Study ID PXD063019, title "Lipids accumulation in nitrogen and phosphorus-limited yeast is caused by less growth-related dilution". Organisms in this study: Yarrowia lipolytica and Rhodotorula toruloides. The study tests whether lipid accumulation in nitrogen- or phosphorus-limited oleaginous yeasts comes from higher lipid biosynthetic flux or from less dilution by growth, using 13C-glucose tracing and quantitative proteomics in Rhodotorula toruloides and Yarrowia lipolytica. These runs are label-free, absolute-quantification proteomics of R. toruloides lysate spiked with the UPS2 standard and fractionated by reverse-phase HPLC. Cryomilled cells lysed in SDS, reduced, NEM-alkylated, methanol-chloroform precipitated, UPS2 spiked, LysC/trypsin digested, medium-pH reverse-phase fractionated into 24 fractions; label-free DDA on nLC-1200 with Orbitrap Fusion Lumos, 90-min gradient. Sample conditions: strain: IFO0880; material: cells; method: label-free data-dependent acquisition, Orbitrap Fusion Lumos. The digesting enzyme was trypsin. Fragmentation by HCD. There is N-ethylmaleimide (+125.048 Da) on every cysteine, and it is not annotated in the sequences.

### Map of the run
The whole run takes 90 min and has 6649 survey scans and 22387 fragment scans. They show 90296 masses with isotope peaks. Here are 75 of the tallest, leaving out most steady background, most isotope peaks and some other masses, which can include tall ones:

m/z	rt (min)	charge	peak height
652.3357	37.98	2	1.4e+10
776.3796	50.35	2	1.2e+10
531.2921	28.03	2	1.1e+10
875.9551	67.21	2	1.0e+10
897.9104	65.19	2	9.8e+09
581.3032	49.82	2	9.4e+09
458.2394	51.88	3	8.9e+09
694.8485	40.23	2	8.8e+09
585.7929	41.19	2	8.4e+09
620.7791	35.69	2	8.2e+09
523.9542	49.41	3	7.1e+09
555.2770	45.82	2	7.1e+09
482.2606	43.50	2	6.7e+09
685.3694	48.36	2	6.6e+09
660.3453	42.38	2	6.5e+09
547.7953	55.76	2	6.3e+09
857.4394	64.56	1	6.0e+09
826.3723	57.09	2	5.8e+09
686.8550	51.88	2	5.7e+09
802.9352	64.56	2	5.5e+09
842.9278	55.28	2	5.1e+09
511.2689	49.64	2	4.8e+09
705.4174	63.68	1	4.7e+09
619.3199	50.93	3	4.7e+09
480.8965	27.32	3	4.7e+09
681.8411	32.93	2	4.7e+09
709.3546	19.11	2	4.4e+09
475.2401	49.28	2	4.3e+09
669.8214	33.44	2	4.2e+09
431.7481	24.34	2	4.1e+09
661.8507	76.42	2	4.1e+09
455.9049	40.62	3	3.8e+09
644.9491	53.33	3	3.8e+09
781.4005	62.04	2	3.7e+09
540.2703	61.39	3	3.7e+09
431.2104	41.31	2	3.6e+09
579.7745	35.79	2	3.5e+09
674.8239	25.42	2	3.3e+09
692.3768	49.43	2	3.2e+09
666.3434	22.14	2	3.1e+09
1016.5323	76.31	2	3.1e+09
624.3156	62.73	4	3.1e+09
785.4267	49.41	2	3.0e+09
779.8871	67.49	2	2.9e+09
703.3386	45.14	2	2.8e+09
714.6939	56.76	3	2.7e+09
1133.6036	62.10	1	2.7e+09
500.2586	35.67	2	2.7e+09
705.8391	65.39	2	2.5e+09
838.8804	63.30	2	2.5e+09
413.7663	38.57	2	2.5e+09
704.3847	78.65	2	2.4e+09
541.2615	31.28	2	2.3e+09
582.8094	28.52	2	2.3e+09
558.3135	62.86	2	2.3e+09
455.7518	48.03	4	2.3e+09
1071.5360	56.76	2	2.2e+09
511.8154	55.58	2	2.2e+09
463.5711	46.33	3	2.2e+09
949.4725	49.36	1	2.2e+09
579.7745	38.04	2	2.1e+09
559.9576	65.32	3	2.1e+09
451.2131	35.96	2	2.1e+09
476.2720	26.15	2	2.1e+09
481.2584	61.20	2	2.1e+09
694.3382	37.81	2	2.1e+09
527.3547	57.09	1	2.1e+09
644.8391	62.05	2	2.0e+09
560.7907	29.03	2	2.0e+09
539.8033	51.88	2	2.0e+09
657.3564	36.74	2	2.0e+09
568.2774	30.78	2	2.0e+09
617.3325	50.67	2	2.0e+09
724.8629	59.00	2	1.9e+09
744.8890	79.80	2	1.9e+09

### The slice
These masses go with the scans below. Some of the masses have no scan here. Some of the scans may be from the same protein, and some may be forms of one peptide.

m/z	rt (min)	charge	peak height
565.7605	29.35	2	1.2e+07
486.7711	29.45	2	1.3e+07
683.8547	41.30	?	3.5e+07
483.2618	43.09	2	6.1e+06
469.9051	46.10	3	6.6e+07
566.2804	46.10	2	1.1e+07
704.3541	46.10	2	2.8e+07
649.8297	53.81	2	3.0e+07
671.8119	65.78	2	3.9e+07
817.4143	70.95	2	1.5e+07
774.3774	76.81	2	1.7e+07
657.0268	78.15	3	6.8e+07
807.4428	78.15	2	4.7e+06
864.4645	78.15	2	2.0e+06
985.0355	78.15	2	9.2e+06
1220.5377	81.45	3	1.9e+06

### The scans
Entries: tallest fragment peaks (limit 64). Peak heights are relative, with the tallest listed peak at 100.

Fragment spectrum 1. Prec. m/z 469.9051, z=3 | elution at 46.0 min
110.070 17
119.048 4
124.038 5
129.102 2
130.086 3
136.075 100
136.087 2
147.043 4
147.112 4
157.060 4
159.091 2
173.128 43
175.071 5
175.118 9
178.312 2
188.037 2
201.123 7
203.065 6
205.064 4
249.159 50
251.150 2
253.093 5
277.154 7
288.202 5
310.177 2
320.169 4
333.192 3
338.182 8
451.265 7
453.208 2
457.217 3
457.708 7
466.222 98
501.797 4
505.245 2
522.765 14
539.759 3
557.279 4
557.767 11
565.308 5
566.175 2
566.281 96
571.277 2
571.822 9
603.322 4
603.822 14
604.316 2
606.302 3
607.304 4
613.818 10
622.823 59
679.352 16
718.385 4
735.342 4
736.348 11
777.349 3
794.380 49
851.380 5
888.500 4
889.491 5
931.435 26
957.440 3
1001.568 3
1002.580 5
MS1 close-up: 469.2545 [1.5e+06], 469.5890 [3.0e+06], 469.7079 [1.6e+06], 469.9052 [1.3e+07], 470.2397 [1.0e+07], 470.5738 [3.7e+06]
Candidates, best first:
#1 YLSLHDNNYLR (prob. 0.99)
Peaks accounted for: H immonium = 110.070; Y immonium = 136.075; int(LS-28) = 173.128; y1 = 175.118; int(LS) = 201.123; a2 = 249.159; int(LH) = 251.150; int(HD) = 253.093; b2 = 277.154; y2 = 288.202; int(SLH-18) = 320.169; int(SLH) = 338.182; y3 = 451.265; int(SLHD) = 453.208; y7-18(2+) = 457.217; y7-17(2+) = 457.708; y7(2+) = 466.222; y8(2+) = 522.765; y9-18(2+) = 557.279; y9-17(2+) = 557.767; y4 = 565.308; y9(2+) = 566.281; y10-18(2+) = 613.818; y10(2+) = 622.823; y5 = 679.352; y6-17 = 777.349; y6 = 794.380; y7 = 931.435; b8 = 957.440

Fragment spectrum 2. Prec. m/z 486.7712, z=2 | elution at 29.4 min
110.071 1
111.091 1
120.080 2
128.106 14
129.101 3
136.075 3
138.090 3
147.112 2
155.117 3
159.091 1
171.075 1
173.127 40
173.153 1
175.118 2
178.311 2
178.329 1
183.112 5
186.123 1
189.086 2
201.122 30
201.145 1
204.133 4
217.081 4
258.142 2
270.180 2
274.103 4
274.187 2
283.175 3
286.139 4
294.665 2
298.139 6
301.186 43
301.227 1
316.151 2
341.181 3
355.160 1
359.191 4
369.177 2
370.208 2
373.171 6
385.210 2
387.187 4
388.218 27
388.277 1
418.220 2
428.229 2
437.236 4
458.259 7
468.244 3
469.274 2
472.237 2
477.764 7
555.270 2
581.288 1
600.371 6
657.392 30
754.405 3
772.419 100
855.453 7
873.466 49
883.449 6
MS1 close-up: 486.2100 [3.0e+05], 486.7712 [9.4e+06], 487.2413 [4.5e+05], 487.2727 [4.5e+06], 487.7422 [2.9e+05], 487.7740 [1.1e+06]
Candidates, best first:
#1 VTDGIVSPGK (prob. 0.99)
Peaks accounted for: y1-18 = 129.101; y1 = 147.112; a2 = 173.127; b2-18 = 183.112; y2-18 = 186.123; int(TD-28) = 189.086; b2 = 201.122; y2 = 204.133; int(TD) = 217.081; int(GIV) = 270.180; int(TDG) = 274.103; y3-18 = 283.175; int(DGI) = 286.139; b3-18 = 298.139; y3 = 301.186; b3 = 316.151; int(VSPG) = 341.181; b4-18 = 355.160; y4-18 = 370.208; b4 = 373.171; int(DGIV) = 385.210; int(TDGI) = 387.187; y4 = 388.218; y9-18(2+) = 428.229; y9(2+) = 437.236; b5-18 = 468.244; y5-18 = 469.274; precursor-18(2+) = 477.764; y6 = 600.371; y7 = 657.392; y8-18 = 754.405; y8 = 772.419; y9-18 = 855.453; y9 = 873.466

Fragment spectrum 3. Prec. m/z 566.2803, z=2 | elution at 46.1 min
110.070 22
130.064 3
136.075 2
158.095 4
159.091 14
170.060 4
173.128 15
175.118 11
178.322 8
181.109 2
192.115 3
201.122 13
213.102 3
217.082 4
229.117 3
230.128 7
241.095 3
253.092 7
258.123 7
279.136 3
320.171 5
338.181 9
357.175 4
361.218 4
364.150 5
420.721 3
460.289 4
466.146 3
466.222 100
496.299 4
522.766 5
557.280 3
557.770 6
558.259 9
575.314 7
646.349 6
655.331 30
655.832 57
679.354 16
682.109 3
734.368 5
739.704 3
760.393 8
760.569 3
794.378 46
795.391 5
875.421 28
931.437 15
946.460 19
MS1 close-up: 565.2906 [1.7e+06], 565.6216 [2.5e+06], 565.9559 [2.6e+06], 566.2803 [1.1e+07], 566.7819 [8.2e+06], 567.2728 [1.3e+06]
Against scan 1, the neutral mass is about 276.15 Da lighter. The two peak together, so the shorter may have broken off the longer in the ion source. Shared peaks include that scan's y1, y5, y6, y7, y7(2+) and y8(2+).
Candidates, best first:
#1 SLHDNNYLR (prob. 0.99)
Peaks accounted for: H immonium = 110.070; Y immonium = 136.075; y1-17 = 158.095; a2 = 173.128; y1 = 175.118; b2 = 201.122; int(HD) = 253.092; b3-18 = 320.171; b3 = 338.181; y7(2+) = 466.222; y8(2+) = 522.766; precursor-18(2+) = 557.280; precursor-17(2+) = 557.770; y5 = 679.354; y6 = 794.378; y7 = 931.437

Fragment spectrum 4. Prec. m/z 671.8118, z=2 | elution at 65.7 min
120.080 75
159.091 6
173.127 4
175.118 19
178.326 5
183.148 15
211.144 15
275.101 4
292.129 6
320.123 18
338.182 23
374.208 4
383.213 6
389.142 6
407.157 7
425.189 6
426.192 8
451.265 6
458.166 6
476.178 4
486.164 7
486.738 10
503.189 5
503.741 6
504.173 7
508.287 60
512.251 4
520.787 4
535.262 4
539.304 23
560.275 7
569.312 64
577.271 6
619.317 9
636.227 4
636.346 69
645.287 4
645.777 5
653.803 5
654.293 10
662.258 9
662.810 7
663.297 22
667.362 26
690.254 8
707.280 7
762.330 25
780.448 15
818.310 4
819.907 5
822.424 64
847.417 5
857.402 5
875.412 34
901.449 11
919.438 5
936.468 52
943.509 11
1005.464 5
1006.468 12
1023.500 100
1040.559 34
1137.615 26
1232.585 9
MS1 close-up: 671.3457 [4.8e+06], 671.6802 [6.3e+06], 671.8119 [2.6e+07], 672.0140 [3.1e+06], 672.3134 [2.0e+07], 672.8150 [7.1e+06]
Candidates, best first:
#1 DGFSNWQGLYR (prob. 0.99)
Peaks accounted for: F immonium = 120.080; W immonium = 159.091; y1 = 175.118; a3 = 292.129; b3 = 320.123; y2 = 338.182; b4-18 = 389.142; b4 = 407.157; y3 = 451.265; b5-18 = 503.189; y8-17(2+) = 503.741; b5-17 = 504.173; y4 = 508.287; y8(2+) = 512.251; y9-17(2+) = 577.271; y5-17 = 619.317; y5 = 636.346; precursor-18(2+) = 662.810; precursor-17(2+) = 663.297; b6-17 = 690.254; b6 = 707.280; b7-17 = 818.310; y6 = 822.424; y7-17 = 919.438; y7 = 936.468; y8-17 = 1006.468; y8 = 1023.500

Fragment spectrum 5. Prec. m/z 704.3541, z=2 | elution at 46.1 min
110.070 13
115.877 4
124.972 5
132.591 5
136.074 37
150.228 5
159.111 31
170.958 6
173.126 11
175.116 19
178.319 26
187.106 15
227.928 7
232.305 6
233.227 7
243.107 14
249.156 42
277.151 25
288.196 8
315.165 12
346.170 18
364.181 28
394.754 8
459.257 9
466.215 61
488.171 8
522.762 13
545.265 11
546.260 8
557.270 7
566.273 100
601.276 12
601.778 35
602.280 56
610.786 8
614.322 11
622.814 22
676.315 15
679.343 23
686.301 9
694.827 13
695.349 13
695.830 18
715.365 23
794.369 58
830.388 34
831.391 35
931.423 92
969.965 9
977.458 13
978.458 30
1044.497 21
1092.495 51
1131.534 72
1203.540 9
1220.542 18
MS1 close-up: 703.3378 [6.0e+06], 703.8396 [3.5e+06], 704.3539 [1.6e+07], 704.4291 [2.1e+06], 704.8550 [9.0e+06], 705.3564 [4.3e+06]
The same neutral mass as scan 1, at another charge and at about the same time. Recurring here: scan 1's y2, y5, y6, y7, y7(2+), y8(2+), y9(2+) and y10(2+).
Candidates, best first:
#1 YLSLHDNNYLR (prob. 0.99)
Peaks accounted for: H immonium = 110.070; Y immonium = 136.074; y1 = 175.116; a2 = 249.156; b2 = 277.151; y2 = 288.196; b3-18 = 346.170; b3 = 364.181; b4-18 = 459.257; y7(2+) = 466.215; y8(2+) = 522.762; y9-18(2+) = 557.270; y9(2+) = 566.273; b5 = 614.322; y10(2+) = 622.814; y5 = 679.343; precursor-17(2+) = 695.830; y6 = 794.369; y7 = 931.423; y8 = 1044.497; y9 = 1131.534
Likely also present: SVQNFDIGGPSER/2 at m/z 703.34, with b2 = 187.106; b3 = 315.165; y6 = 602.280; y7 = 715.365; y8 = 830.388; y9 = 977.458

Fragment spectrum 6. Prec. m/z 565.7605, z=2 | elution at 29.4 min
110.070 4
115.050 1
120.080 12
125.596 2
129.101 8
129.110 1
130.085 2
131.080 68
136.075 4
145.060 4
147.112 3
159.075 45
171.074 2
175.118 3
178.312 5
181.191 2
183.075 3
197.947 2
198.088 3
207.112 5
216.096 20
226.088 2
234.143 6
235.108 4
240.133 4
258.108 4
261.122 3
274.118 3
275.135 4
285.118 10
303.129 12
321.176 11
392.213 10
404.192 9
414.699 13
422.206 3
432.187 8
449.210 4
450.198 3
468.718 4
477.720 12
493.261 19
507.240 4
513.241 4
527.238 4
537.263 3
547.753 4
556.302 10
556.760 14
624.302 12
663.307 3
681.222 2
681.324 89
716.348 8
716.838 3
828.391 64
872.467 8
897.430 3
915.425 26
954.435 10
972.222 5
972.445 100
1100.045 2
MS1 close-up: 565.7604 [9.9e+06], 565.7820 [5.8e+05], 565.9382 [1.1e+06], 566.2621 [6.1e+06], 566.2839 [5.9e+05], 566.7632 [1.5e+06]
Candidates, best first:
#1 SAGSFGMTASSK (prob. 0.99)
Peaks accounted for: F immonium = 120.080; y1-18 = 129.101; y1-17 = 130.085; a2 = 131.080; int(GS) = 145.060; y1 = 147.112; b2 = 159.075; b3-18 = 198.088; int(SF-28) = 207.112; b3 = 216.096; y2 = 234.143; int(SF) = 235.108; a4 = 275.135; b4-18 = 285.118; b4 = 303.129; y3 = 321.176; y4 = 392.213; y8(2+) = 414.699; a5 = 422.206; b5-18 = 432.187; y9-18(2+) = 449.210; b5 = 450.198; y10-18(2+) = 477.720; y5 = 493.261; y11-18(2+) = 513.241; precursor-18(2+) = 556.760; y6 = 624.302; y7-18 = 663.307; y7 = 681.324; y8 = 828.391; y9 = 915.425; y10-18 = 954.435; y10 = 972.445

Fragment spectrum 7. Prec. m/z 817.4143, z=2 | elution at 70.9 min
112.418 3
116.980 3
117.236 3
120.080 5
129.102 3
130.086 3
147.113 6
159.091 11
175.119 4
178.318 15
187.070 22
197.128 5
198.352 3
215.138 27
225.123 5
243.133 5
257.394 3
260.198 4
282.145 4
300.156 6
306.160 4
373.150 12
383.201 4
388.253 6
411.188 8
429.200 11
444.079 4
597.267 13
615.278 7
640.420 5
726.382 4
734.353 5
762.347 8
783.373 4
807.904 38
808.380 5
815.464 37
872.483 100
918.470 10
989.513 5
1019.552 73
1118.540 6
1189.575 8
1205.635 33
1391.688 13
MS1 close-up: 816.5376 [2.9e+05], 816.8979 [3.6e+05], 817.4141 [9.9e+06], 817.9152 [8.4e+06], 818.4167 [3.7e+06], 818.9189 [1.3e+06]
Candidates, best first:
#1 EIGEWFGPSTAAGAIK (prob. 0.99)
Peaks accounted for: F immonium = 120.080; y1-18 = 129.102; y1-17 = 130.086; y1 = 147.113; W immonium = 159.091; int(GE) = 187.070; a2 = 215.138; b2-18 = 225.123; b2 = 243.133; y2 = 260.198; b3-18 = 282.145; b3 = 300.156; int(GEW) = 373.150; y4 = 388.253; b4-18 = 411.188; b4 = 429.200; b5-18 = 597.267; b5 = 615.278; a6 = 734.353; b6 = 762.347; y9 = 815.464; y10 = 872.483; y11 = 1019.552; y12 = 1205.635; y14 = 1391.688

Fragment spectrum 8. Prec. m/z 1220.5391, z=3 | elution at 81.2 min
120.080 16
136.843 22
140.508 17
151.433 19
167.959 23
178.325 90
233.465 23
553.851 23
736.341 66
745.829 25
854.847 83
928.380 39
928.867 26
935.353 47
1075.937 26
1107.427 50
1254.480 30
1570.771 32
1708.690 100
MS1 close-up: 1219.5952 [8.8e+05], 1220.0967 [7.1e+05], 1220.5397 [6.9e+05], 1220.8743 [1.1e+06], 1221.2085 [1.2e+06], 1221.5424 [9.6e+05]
Candidates, best first:
#1 AVQTFTGHESDINAVSFFPNGDAFATGSDDASCR (prob. 0.60)
Peaks accounted for: F immonium = 120.080; b14(2+) = 736.341; y16(2+) = 854.847; y17(2+) = 928.380; y8 = 935.353; y10 = 1107.427; y16 = 1708.690

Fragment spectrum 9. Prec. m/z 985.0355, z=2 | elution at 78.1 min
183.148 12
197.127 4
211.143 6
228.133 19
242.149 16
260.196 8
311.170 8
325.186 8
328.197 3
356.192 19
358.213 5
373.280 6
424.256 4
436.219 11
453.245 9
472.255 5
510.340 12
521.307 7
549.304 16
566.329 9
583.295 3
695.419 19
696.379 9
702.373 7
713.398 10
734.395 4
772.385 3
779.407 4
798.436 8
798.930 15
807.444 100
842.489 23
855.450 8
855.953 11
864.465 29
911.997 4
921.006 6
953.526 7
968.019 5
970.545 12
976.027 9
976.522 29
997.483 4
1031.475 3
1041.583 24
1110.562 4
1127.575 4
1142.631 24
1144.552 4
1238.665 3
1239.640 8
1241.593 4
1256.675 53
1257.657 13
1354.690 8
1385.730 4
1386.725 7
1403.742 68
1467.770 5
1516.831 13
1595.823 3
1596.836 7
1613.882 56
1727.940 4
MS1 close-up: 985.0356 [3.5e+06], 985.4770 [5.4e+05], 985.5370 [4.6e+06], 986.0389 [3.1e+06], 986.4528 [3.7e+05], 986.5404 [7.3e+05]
Candidates, best first:
#1 GALNPIFNTAQFGQHILK (prob. 0.99)
Peaks accounted for: int(PI-28) = 183.148; int(PI) = 211.143; int(LN) = 228.133; b3 = 242.149; y2 = 260.196; int(LNP) = 325.186; a4 = 328.197; b4 = 356.192; int(PIF) = 358.213; y3 = 373.280; b5-17 = 436.219; b5 = 453.245; int(NPIF) = 472.255; y4 = 510.340; b6-17 = 549.304; b6 = 566.329; y6 = 695.419; y12(2+) = 702.373; b7 = 713.398; y14-18(2+) = 798.436; y14-17(2+) = 798.930; y14(2+) = 807.444; y7 = 842.489; y15-17(2+) = 855.953; y15(2+) = 864.465; y16(2+) = 921.006; y8-17 = 953.526; y8 = 970.545; precursor-18(2+) = 976.027; precursor-17(2+) = 976.522; y9 = 1041.583; b11-17 = 1110.562; b11 = 1127.575; y10 = 1142.631; y11-18 = 1238.665; y11-17 = 1239.640; y11 = 1256.675; y12-18 = 1385.730; y12-17 = 1386.725; y12 = 1403.742; y13 = 1516.831; y14 = 1613.882

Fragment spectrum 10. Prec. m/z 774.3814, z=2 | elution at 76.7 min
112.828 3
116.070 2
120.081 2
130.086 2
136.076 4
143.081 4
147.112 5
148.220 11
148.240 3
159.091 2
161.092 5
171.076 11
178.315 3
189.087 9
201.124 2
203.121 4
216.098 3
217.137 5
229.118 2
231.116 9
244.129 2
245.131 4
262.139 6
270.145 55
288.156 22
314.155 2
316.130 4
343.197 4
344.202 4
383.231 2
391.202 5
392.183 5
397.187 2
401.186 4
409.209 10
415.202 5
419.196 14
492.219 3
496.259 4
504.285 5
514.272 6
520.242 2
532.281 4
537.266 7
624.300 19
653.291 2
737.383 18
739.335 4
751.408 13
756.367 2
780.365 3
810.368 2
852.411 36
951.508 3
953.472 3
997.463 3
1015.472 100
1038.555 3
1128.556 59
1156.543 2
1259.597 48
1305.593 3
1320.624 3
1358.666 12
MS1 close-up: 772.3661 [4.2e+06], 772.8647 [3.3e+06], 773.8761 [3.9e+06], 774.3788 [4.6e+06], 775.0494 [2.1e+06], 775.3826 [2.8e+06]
Candidates, best first:
#1 STVMLYDLSQFDK via the M+1 peak (prob. 0.99)
Peaks accounted for: F immonium = 120.081; y1-17 = 130.086; Y immonium = 136.076; y1 = 147.112; a2 = 161.092; b2-18 = 171.076; b2 = 189.087; int(TV) = 201.124; int(VM-28) = 203.121; int(SQ) = 216.098; int(ML-28) = 217.137; int(DL) = 229.118; int(VM) = 231.116; y2-18 = 244.129; int(ML) = 245.131; y2 = 262.139; b3-18 = 270.145; b3 = 288.156; int(VML) = 344.202; y3-18 = 391.202; y3-17 = 392.183; b4-18 = 401.186; y3 = 409.209; b4 = 419.196; a5 = 504.285; b5-18 = 514.272; y4-17 = 520.242; b5 = 532.281; y4 = 537.266; y5 = 624.300; y6 = 737.383; b7 = 810.368; y7 = 852.411; y8-18 = 997.463; y8 = 1015.472; y9 = 1128.556; y10 = 1259.597; y11 = 1358.666

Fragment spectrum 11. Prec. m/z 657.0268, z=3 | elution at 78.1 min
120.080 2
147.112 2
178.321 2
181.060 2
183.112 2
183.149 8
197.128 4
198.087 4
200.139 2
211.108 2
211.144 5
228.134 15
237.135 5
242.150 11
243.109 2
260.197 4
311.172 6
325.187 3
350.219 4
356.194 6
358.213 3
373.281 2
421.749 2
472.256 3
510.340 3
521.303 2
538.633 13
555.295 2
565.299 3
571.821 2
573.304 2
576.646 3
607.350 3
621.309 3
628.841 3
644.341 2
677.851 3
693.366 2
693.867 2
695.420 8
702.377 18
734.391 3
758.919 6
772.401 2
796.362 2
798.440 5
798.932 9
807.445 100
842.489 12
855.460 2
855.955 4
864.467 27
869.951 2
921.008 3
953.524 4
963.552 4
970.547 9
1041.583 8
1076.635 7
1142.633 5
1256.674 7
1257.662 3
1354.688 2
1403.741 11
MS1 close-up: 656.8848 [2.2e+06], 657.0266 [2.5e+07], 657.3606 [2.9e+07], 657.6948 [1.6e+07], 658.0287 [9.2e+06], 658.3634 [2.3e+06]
The same neutral mass as scan 9, at another charge and at about the same time. Recurring here: scan 9's y9, y10, y11, y12, y12(2+), y14(2+), y15(2+) and y16(2+).
Candidates, best first:
#1 GALNPIFNTAQFGQHILK (prob. 0.99)
Peaks accounted for: F immonium = 120.080; y1 = 147.112; int(PI-28) = 183.149; int(LN-28) = 200.139; int(PI) = 211.144; int(LN) = 228.134; b3 = 242.150; y2 = 260.197; int(LNP) = 325.187; b4 = 356.194; int(PIF) = 358.213; y3 = 373.281; y7(2+) = 421.749; int(NPIF) = 472.256; y4 = 510.340; y10(2+) = 571.821; int(PIFNT) = 573.304; y15(3+) = 576.646; y11(2+) = 628.841; int(PIFNTA) = 644.341; y12-18(2+) = 693.366; y12-17(2+) = 693.867; y6 = 695.420; y12(2+) = 702.377; y13(2+) = 758.919; y14-18(2+) = 798.440; y14-17(2+) = 798.932; y14(2+) = 807.445; y7 = 842.489; y15-18(2+) = 855.460; y15-17(2+) = 855.955; y15(2+) = 864.467; y16(2+) = 921.008; y8-17 = 953.524; y8 = 970.547; y9 = 1041.583; y10 = 1142.633; y11 = 1256.674; y12 = 1403.741

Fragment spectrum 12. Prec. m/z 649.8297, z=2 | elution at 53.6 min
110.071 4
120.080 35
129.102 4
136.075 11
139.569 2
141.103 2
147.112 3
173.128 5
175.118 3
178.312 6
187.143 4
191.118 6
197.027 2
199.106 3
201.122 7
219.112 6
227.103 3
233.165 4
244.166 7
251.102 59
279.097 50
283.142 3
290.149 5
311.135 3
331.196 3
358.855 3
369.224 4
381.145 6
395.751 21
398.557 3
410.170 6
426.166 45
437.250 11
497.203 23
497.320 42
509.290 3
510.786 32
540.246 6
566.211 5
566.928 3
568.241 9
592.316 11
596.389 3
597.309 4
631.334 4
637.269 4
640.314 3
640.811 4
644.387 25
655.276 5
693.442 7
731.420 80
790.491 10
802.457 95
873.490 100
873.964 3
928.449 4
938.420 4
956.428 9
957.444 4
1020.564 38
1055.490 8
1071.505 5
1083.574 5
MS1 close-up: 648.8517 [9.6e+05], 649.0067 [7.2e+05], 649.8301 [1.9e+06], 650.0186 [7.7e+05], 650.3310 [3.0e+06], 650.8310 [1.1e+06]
Candidates, best first:
#1 DYFAASFPRPK (prob. 0.99)
Peaks accounted for: F immonium = 120.080; y1-18 = 129.102; Y immonium = 136.075; y1 = 147.112; int(FA-28) = 191.118; int(FA) = 219.112; y2 = 244.166; a2 = 251.102; b2 = 279.097; int(FAA) = 290.149; b3 = 426.166; y8(2+) = 437.250; b4 = 497.203; y4 = 497.320; y9(2+) = 510.786; a5 = 540.246; b5 = 568.241; y10(2+) = 592.316; y5 = 644.387; b6 = 655.276; y6 = 731.420; y7 = 802.457; y8 = 873.490; y9 = 1020.564; b9 = 1055.490

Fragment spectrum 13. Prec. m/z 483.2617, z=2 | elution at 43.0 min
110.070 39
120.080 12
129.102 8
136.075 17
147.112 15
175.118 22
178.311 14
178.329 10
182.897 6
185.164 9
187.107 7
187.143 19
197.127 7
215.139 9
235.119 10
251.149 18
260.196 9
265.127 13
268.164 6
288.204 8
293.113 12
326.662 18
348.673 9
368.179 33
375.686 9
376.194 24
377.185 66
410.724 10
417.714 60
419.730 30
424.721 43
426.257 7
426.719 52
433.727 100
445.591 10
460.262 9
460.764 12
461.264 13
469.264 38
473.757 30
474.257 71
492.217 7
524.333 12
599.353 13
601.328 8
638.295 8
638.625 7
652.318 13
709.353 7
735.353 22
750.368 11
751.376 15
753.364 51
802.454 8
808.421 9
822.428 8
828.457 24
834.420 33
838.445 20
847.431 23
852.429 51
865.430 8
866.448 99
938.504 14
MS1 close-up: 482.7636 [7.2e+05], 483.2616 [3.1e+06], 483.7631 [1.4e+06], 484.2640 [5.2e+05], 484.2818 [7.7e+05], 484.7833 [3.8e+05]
Candidates, best first: no reliable match

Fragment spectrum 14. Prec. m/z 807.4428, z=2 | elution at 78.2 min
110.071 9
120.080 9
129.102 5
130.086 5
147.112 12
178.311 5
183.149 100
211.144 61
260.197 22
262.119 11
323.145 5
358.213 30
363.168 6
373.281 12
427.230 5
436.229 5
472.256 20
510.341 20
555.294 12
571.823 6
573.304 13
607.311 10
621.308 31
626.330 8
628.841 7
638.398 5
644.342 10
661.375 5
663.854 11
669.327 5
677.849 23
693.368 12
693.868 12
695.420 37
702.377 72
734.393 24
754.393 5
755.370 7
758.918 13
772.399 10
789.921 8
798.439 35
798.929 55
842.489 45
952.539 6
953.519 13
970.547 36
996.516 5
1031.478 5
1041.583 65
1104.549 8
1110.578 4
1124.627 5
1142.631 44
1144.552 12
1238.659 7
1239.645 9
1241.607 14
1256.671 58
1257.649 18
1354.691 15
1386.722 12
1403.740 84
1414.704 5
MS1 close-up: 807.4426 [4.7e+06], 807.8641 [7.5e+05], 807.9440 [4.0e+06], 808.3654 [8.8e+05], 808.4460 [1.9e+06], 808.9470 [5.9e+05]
Relative to scan 9, this peptide measures about 355.19 Da lighter. The two peak together, so the shorter may have broken off the longer in the ion source. Recurring here: scan 9's y6, y7, y8, y9, y10, y11, y12 and y12(2+). Shifted by that mass: scan 9's b6 to 211.144 (b2 here), b7 to 358.213 (b3 here), b11 to 772.399 (b7 here).
Candidates, best first:
#1 PIFNTAQFGQHILK (prob. 0.99)
Peaks accounted for: H immonium = 110.071; F immonium = 120.080; y1-18 = 129.102; y1-17 = 130.086; y1 = 147.112; a2 = 183.149; b2 = 211.144; y2 = 260.197; int(FN) = 262.119; int(GQH) = 323.145; b3 = 358.213; int(FNT) = 363.168; y3 = 373.281; int(GQHI) = 436.229; b4 = 472.256; y4 = 510.341; b5-18 = 555.294; y10(2+) = 571.823; b5 = 573.304; b11(2+) = 621.308; b6-18 = 626.330; y11(2+) = 628.841; y5 = 638.398; b6 = 644.342; b12(2+) = 677.849; y12-18(2+) = 693.368; y12-17(2+) = 693.868; y6 = 695.420; y12(2+) = 702.377; b13(2+) = 734.393; b7-18 = 754.393; b7-17 = 755.370; y13(2+) = 758.918; b7 = 772.399; precursor-18(2+) = 798.439; precursor-17(2+) = 798.929; y7 = 842.489; y8-17 = 953.519; y8 = 970.547; y9 = 1041.583; b10 = 1104.549; y10-18 = 1124.627; y10 = 1142.631; y11-18 = 1238.659; y11-17 = 1239.645; b11 = 1241.607; y11 = 1256.671; b12 = 1354.691; y12-17 = 1386.722; y12 = 1403.740

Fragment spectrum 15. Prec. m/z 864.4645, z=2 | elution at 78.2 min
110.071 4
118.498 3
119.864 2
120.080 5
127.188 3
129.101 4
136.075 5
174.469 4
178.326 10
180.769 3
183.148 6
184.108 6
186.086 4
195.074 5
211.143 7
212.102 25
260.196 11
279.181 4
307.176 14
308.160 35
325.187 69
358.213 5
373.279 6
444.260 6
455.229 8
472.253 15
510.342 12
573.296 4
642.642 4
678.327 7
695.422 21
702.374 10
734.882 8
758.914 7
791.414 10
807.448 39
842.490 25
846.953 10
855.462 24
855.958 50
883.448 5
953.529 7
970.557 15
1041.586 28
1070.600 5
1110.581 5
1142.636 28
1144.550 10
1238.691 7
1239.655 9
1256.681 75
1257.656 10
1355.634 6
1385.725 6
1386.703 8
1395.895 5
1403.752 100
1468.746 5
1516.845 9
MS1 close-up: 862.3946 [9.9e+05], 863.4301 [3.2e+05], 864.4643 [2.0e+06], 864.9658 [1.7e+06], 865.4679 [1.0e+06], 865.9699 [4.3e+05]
Against scan 14, the neutral mass is about 114.04 Da heavier. The two peak together, so the shorter may have broken off the longer in the ion source. Recurring here: that scan's y7, y8, y9, y10, y11, y12, y12(2+) and y13(2+). Shifted by that mass, divided by the ion's charge: that scan's b2 to 325.187 (b3 here), b3 to 472.253 (b4 here), b11 to 1355.634 (b12 here), b11(2+) to 678.327 (b12(2+) here), b12 to 1468.746 (b13 here).
Candidates, best first:
#1 NPIFNTAQFGQHILK (prob. 0.99)
Peaks accounted for: H immonium = 110.071; F immonium = 120.080; y1-18 = 129.101; int(PI-28) = 183.148; a2 = 184.108; b2-17 = 195.074; int(PI) = 211.143; b2 = 212.102; y2 = 260.196; b3-18 = 307.176; b3-17 = 308.160; b3 = 325.187; int(PIF) = 358.213; y3 = 373.279; a4 = 444.260; b4-17 = 455.229; b4 = 472.253; y4 = 510.342; b12(2+) = 678.327; y6 = 695.422; y12(2+) = 702.374; b13(2+) = 734.882; y13(2+) = 758.914; b14(2+) = 791.414; y14(2+) = 807.448; y7 = 842.490; precursor-18(2+) = 855.462; precursor-17(2+) = 855.958; y8-17 = 953.529; y8 = 970.557; y9 = 1041.586; y10 = 1142.636; y11-17 = 1239.655; y11 = 1256.681; b12 = 1355.634; y12-18 = 1385.725; y12-17 = 1386.703; y12 = 1403.752; b13 = 1468.746; y13 = 1516.845

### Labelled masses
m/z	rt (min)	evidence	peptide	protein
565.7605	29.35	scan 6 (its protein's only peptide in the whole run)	SAGSFGMTASSK	Fucosyltransferase (A0A0K3CH68) (rests on one peptide)
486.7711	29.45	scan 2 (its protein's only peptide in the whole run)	VTDGIVSPGK	BY PROTMAP: gi|472586439|gb|EMS23967.1| GDP/GTP exchange factor Sec2p [Rhodosporidium toruloides NP11] gi|647397472|emb|CDR40493.1| RHTO0S05e04192g1_1 [Rhodosporidium toruloides] (A0A0K3CGD4) (rests on one peptide)
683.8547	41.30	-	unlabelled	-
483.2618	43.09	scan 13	unlabelled	-
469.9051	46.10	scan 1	YLSLHDNNYLR	RHTO0S20e01376g1_1 (A0A061BFQ0)
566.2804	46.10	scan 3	SLHDNNYLR	RHTO0S20e01376g1_1 (A0A061BFQ0)
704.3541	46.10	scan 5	YLSLHDNNYLR	RHTO0S20e01376g1_1 (A0A061BFQ0)
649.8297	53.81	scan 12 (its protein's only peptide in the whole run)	DYFAASFPRPK	BY PROTMAP: gi|472586600|gb|EMS24119.1| endothelin-converting enzyme, metalloendopeptidase [Rhodosporidium toruloides NP11] gi|647398005|emb|CDR41541.1| RHTO0S06e02828g1_1 [Rhodosporidium toruloides] (A0A0K3CFK0) (rests on one peptide)
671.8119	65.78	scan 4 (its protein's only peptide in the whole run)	DGFSNWQGLYR	Rhodanese domain-containing protein (A0A0K3CPK8) (rests on one peptide)
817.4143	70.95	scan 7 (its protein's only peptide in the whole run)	EIGEWFGPSTAAGAIK	Autophagy-related protein 4 (A0A2T0AEQ9) (rests on one peptide)
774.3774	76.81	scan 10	STVMLYDLSQFDK via the M+1 peak	RHTO0S20e01376g1_1 (A0A061BFQ0)
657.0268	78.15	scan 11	GALNPIFNTAQFGQHILK	rRNA adenine N(6)-methyltransferase (A0A2S9ZZ63)
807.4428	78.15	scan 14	PIFNTAQFGQHILK	rRNA adenine N(6)-methyltransferase (A0A2S9ZZ63)
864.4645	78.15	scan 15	NPIFNTAQFGQHILK	rRNA adenine N(6)-methyltransferase (A0A2S9ZZ63)
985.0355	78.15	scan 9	GALNPIFNTAQFGQHILK	rRNA adenine N(6)-methyltransferase (A0A2S9ZZ63)
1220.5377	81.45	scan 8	AVQTFTGHESDINAVSFFPNGDAFATGSDDASCR (uncertain)	Heterotrimeric G-protein beta subunit (G-beta, Gpb) (A0A2T0AB34), if the peptide is right

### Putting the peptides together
- Scans 1, 3, 5 and 10: 3 peptides of RHTO0S20e01376g1_1 (RHTO0S_20e01376g, A0A061BFQ0). These scans cover residues 115-125 and 194-206 of its 403 residues.
- Scans 9, 11, 14 and 15: 3 peptides of rRNA adenine N(6)-methyltransferase (AAT19DRAFT_10596, A0A2S9ZZ63). These scans cover residues 31-48 of its 321 residues.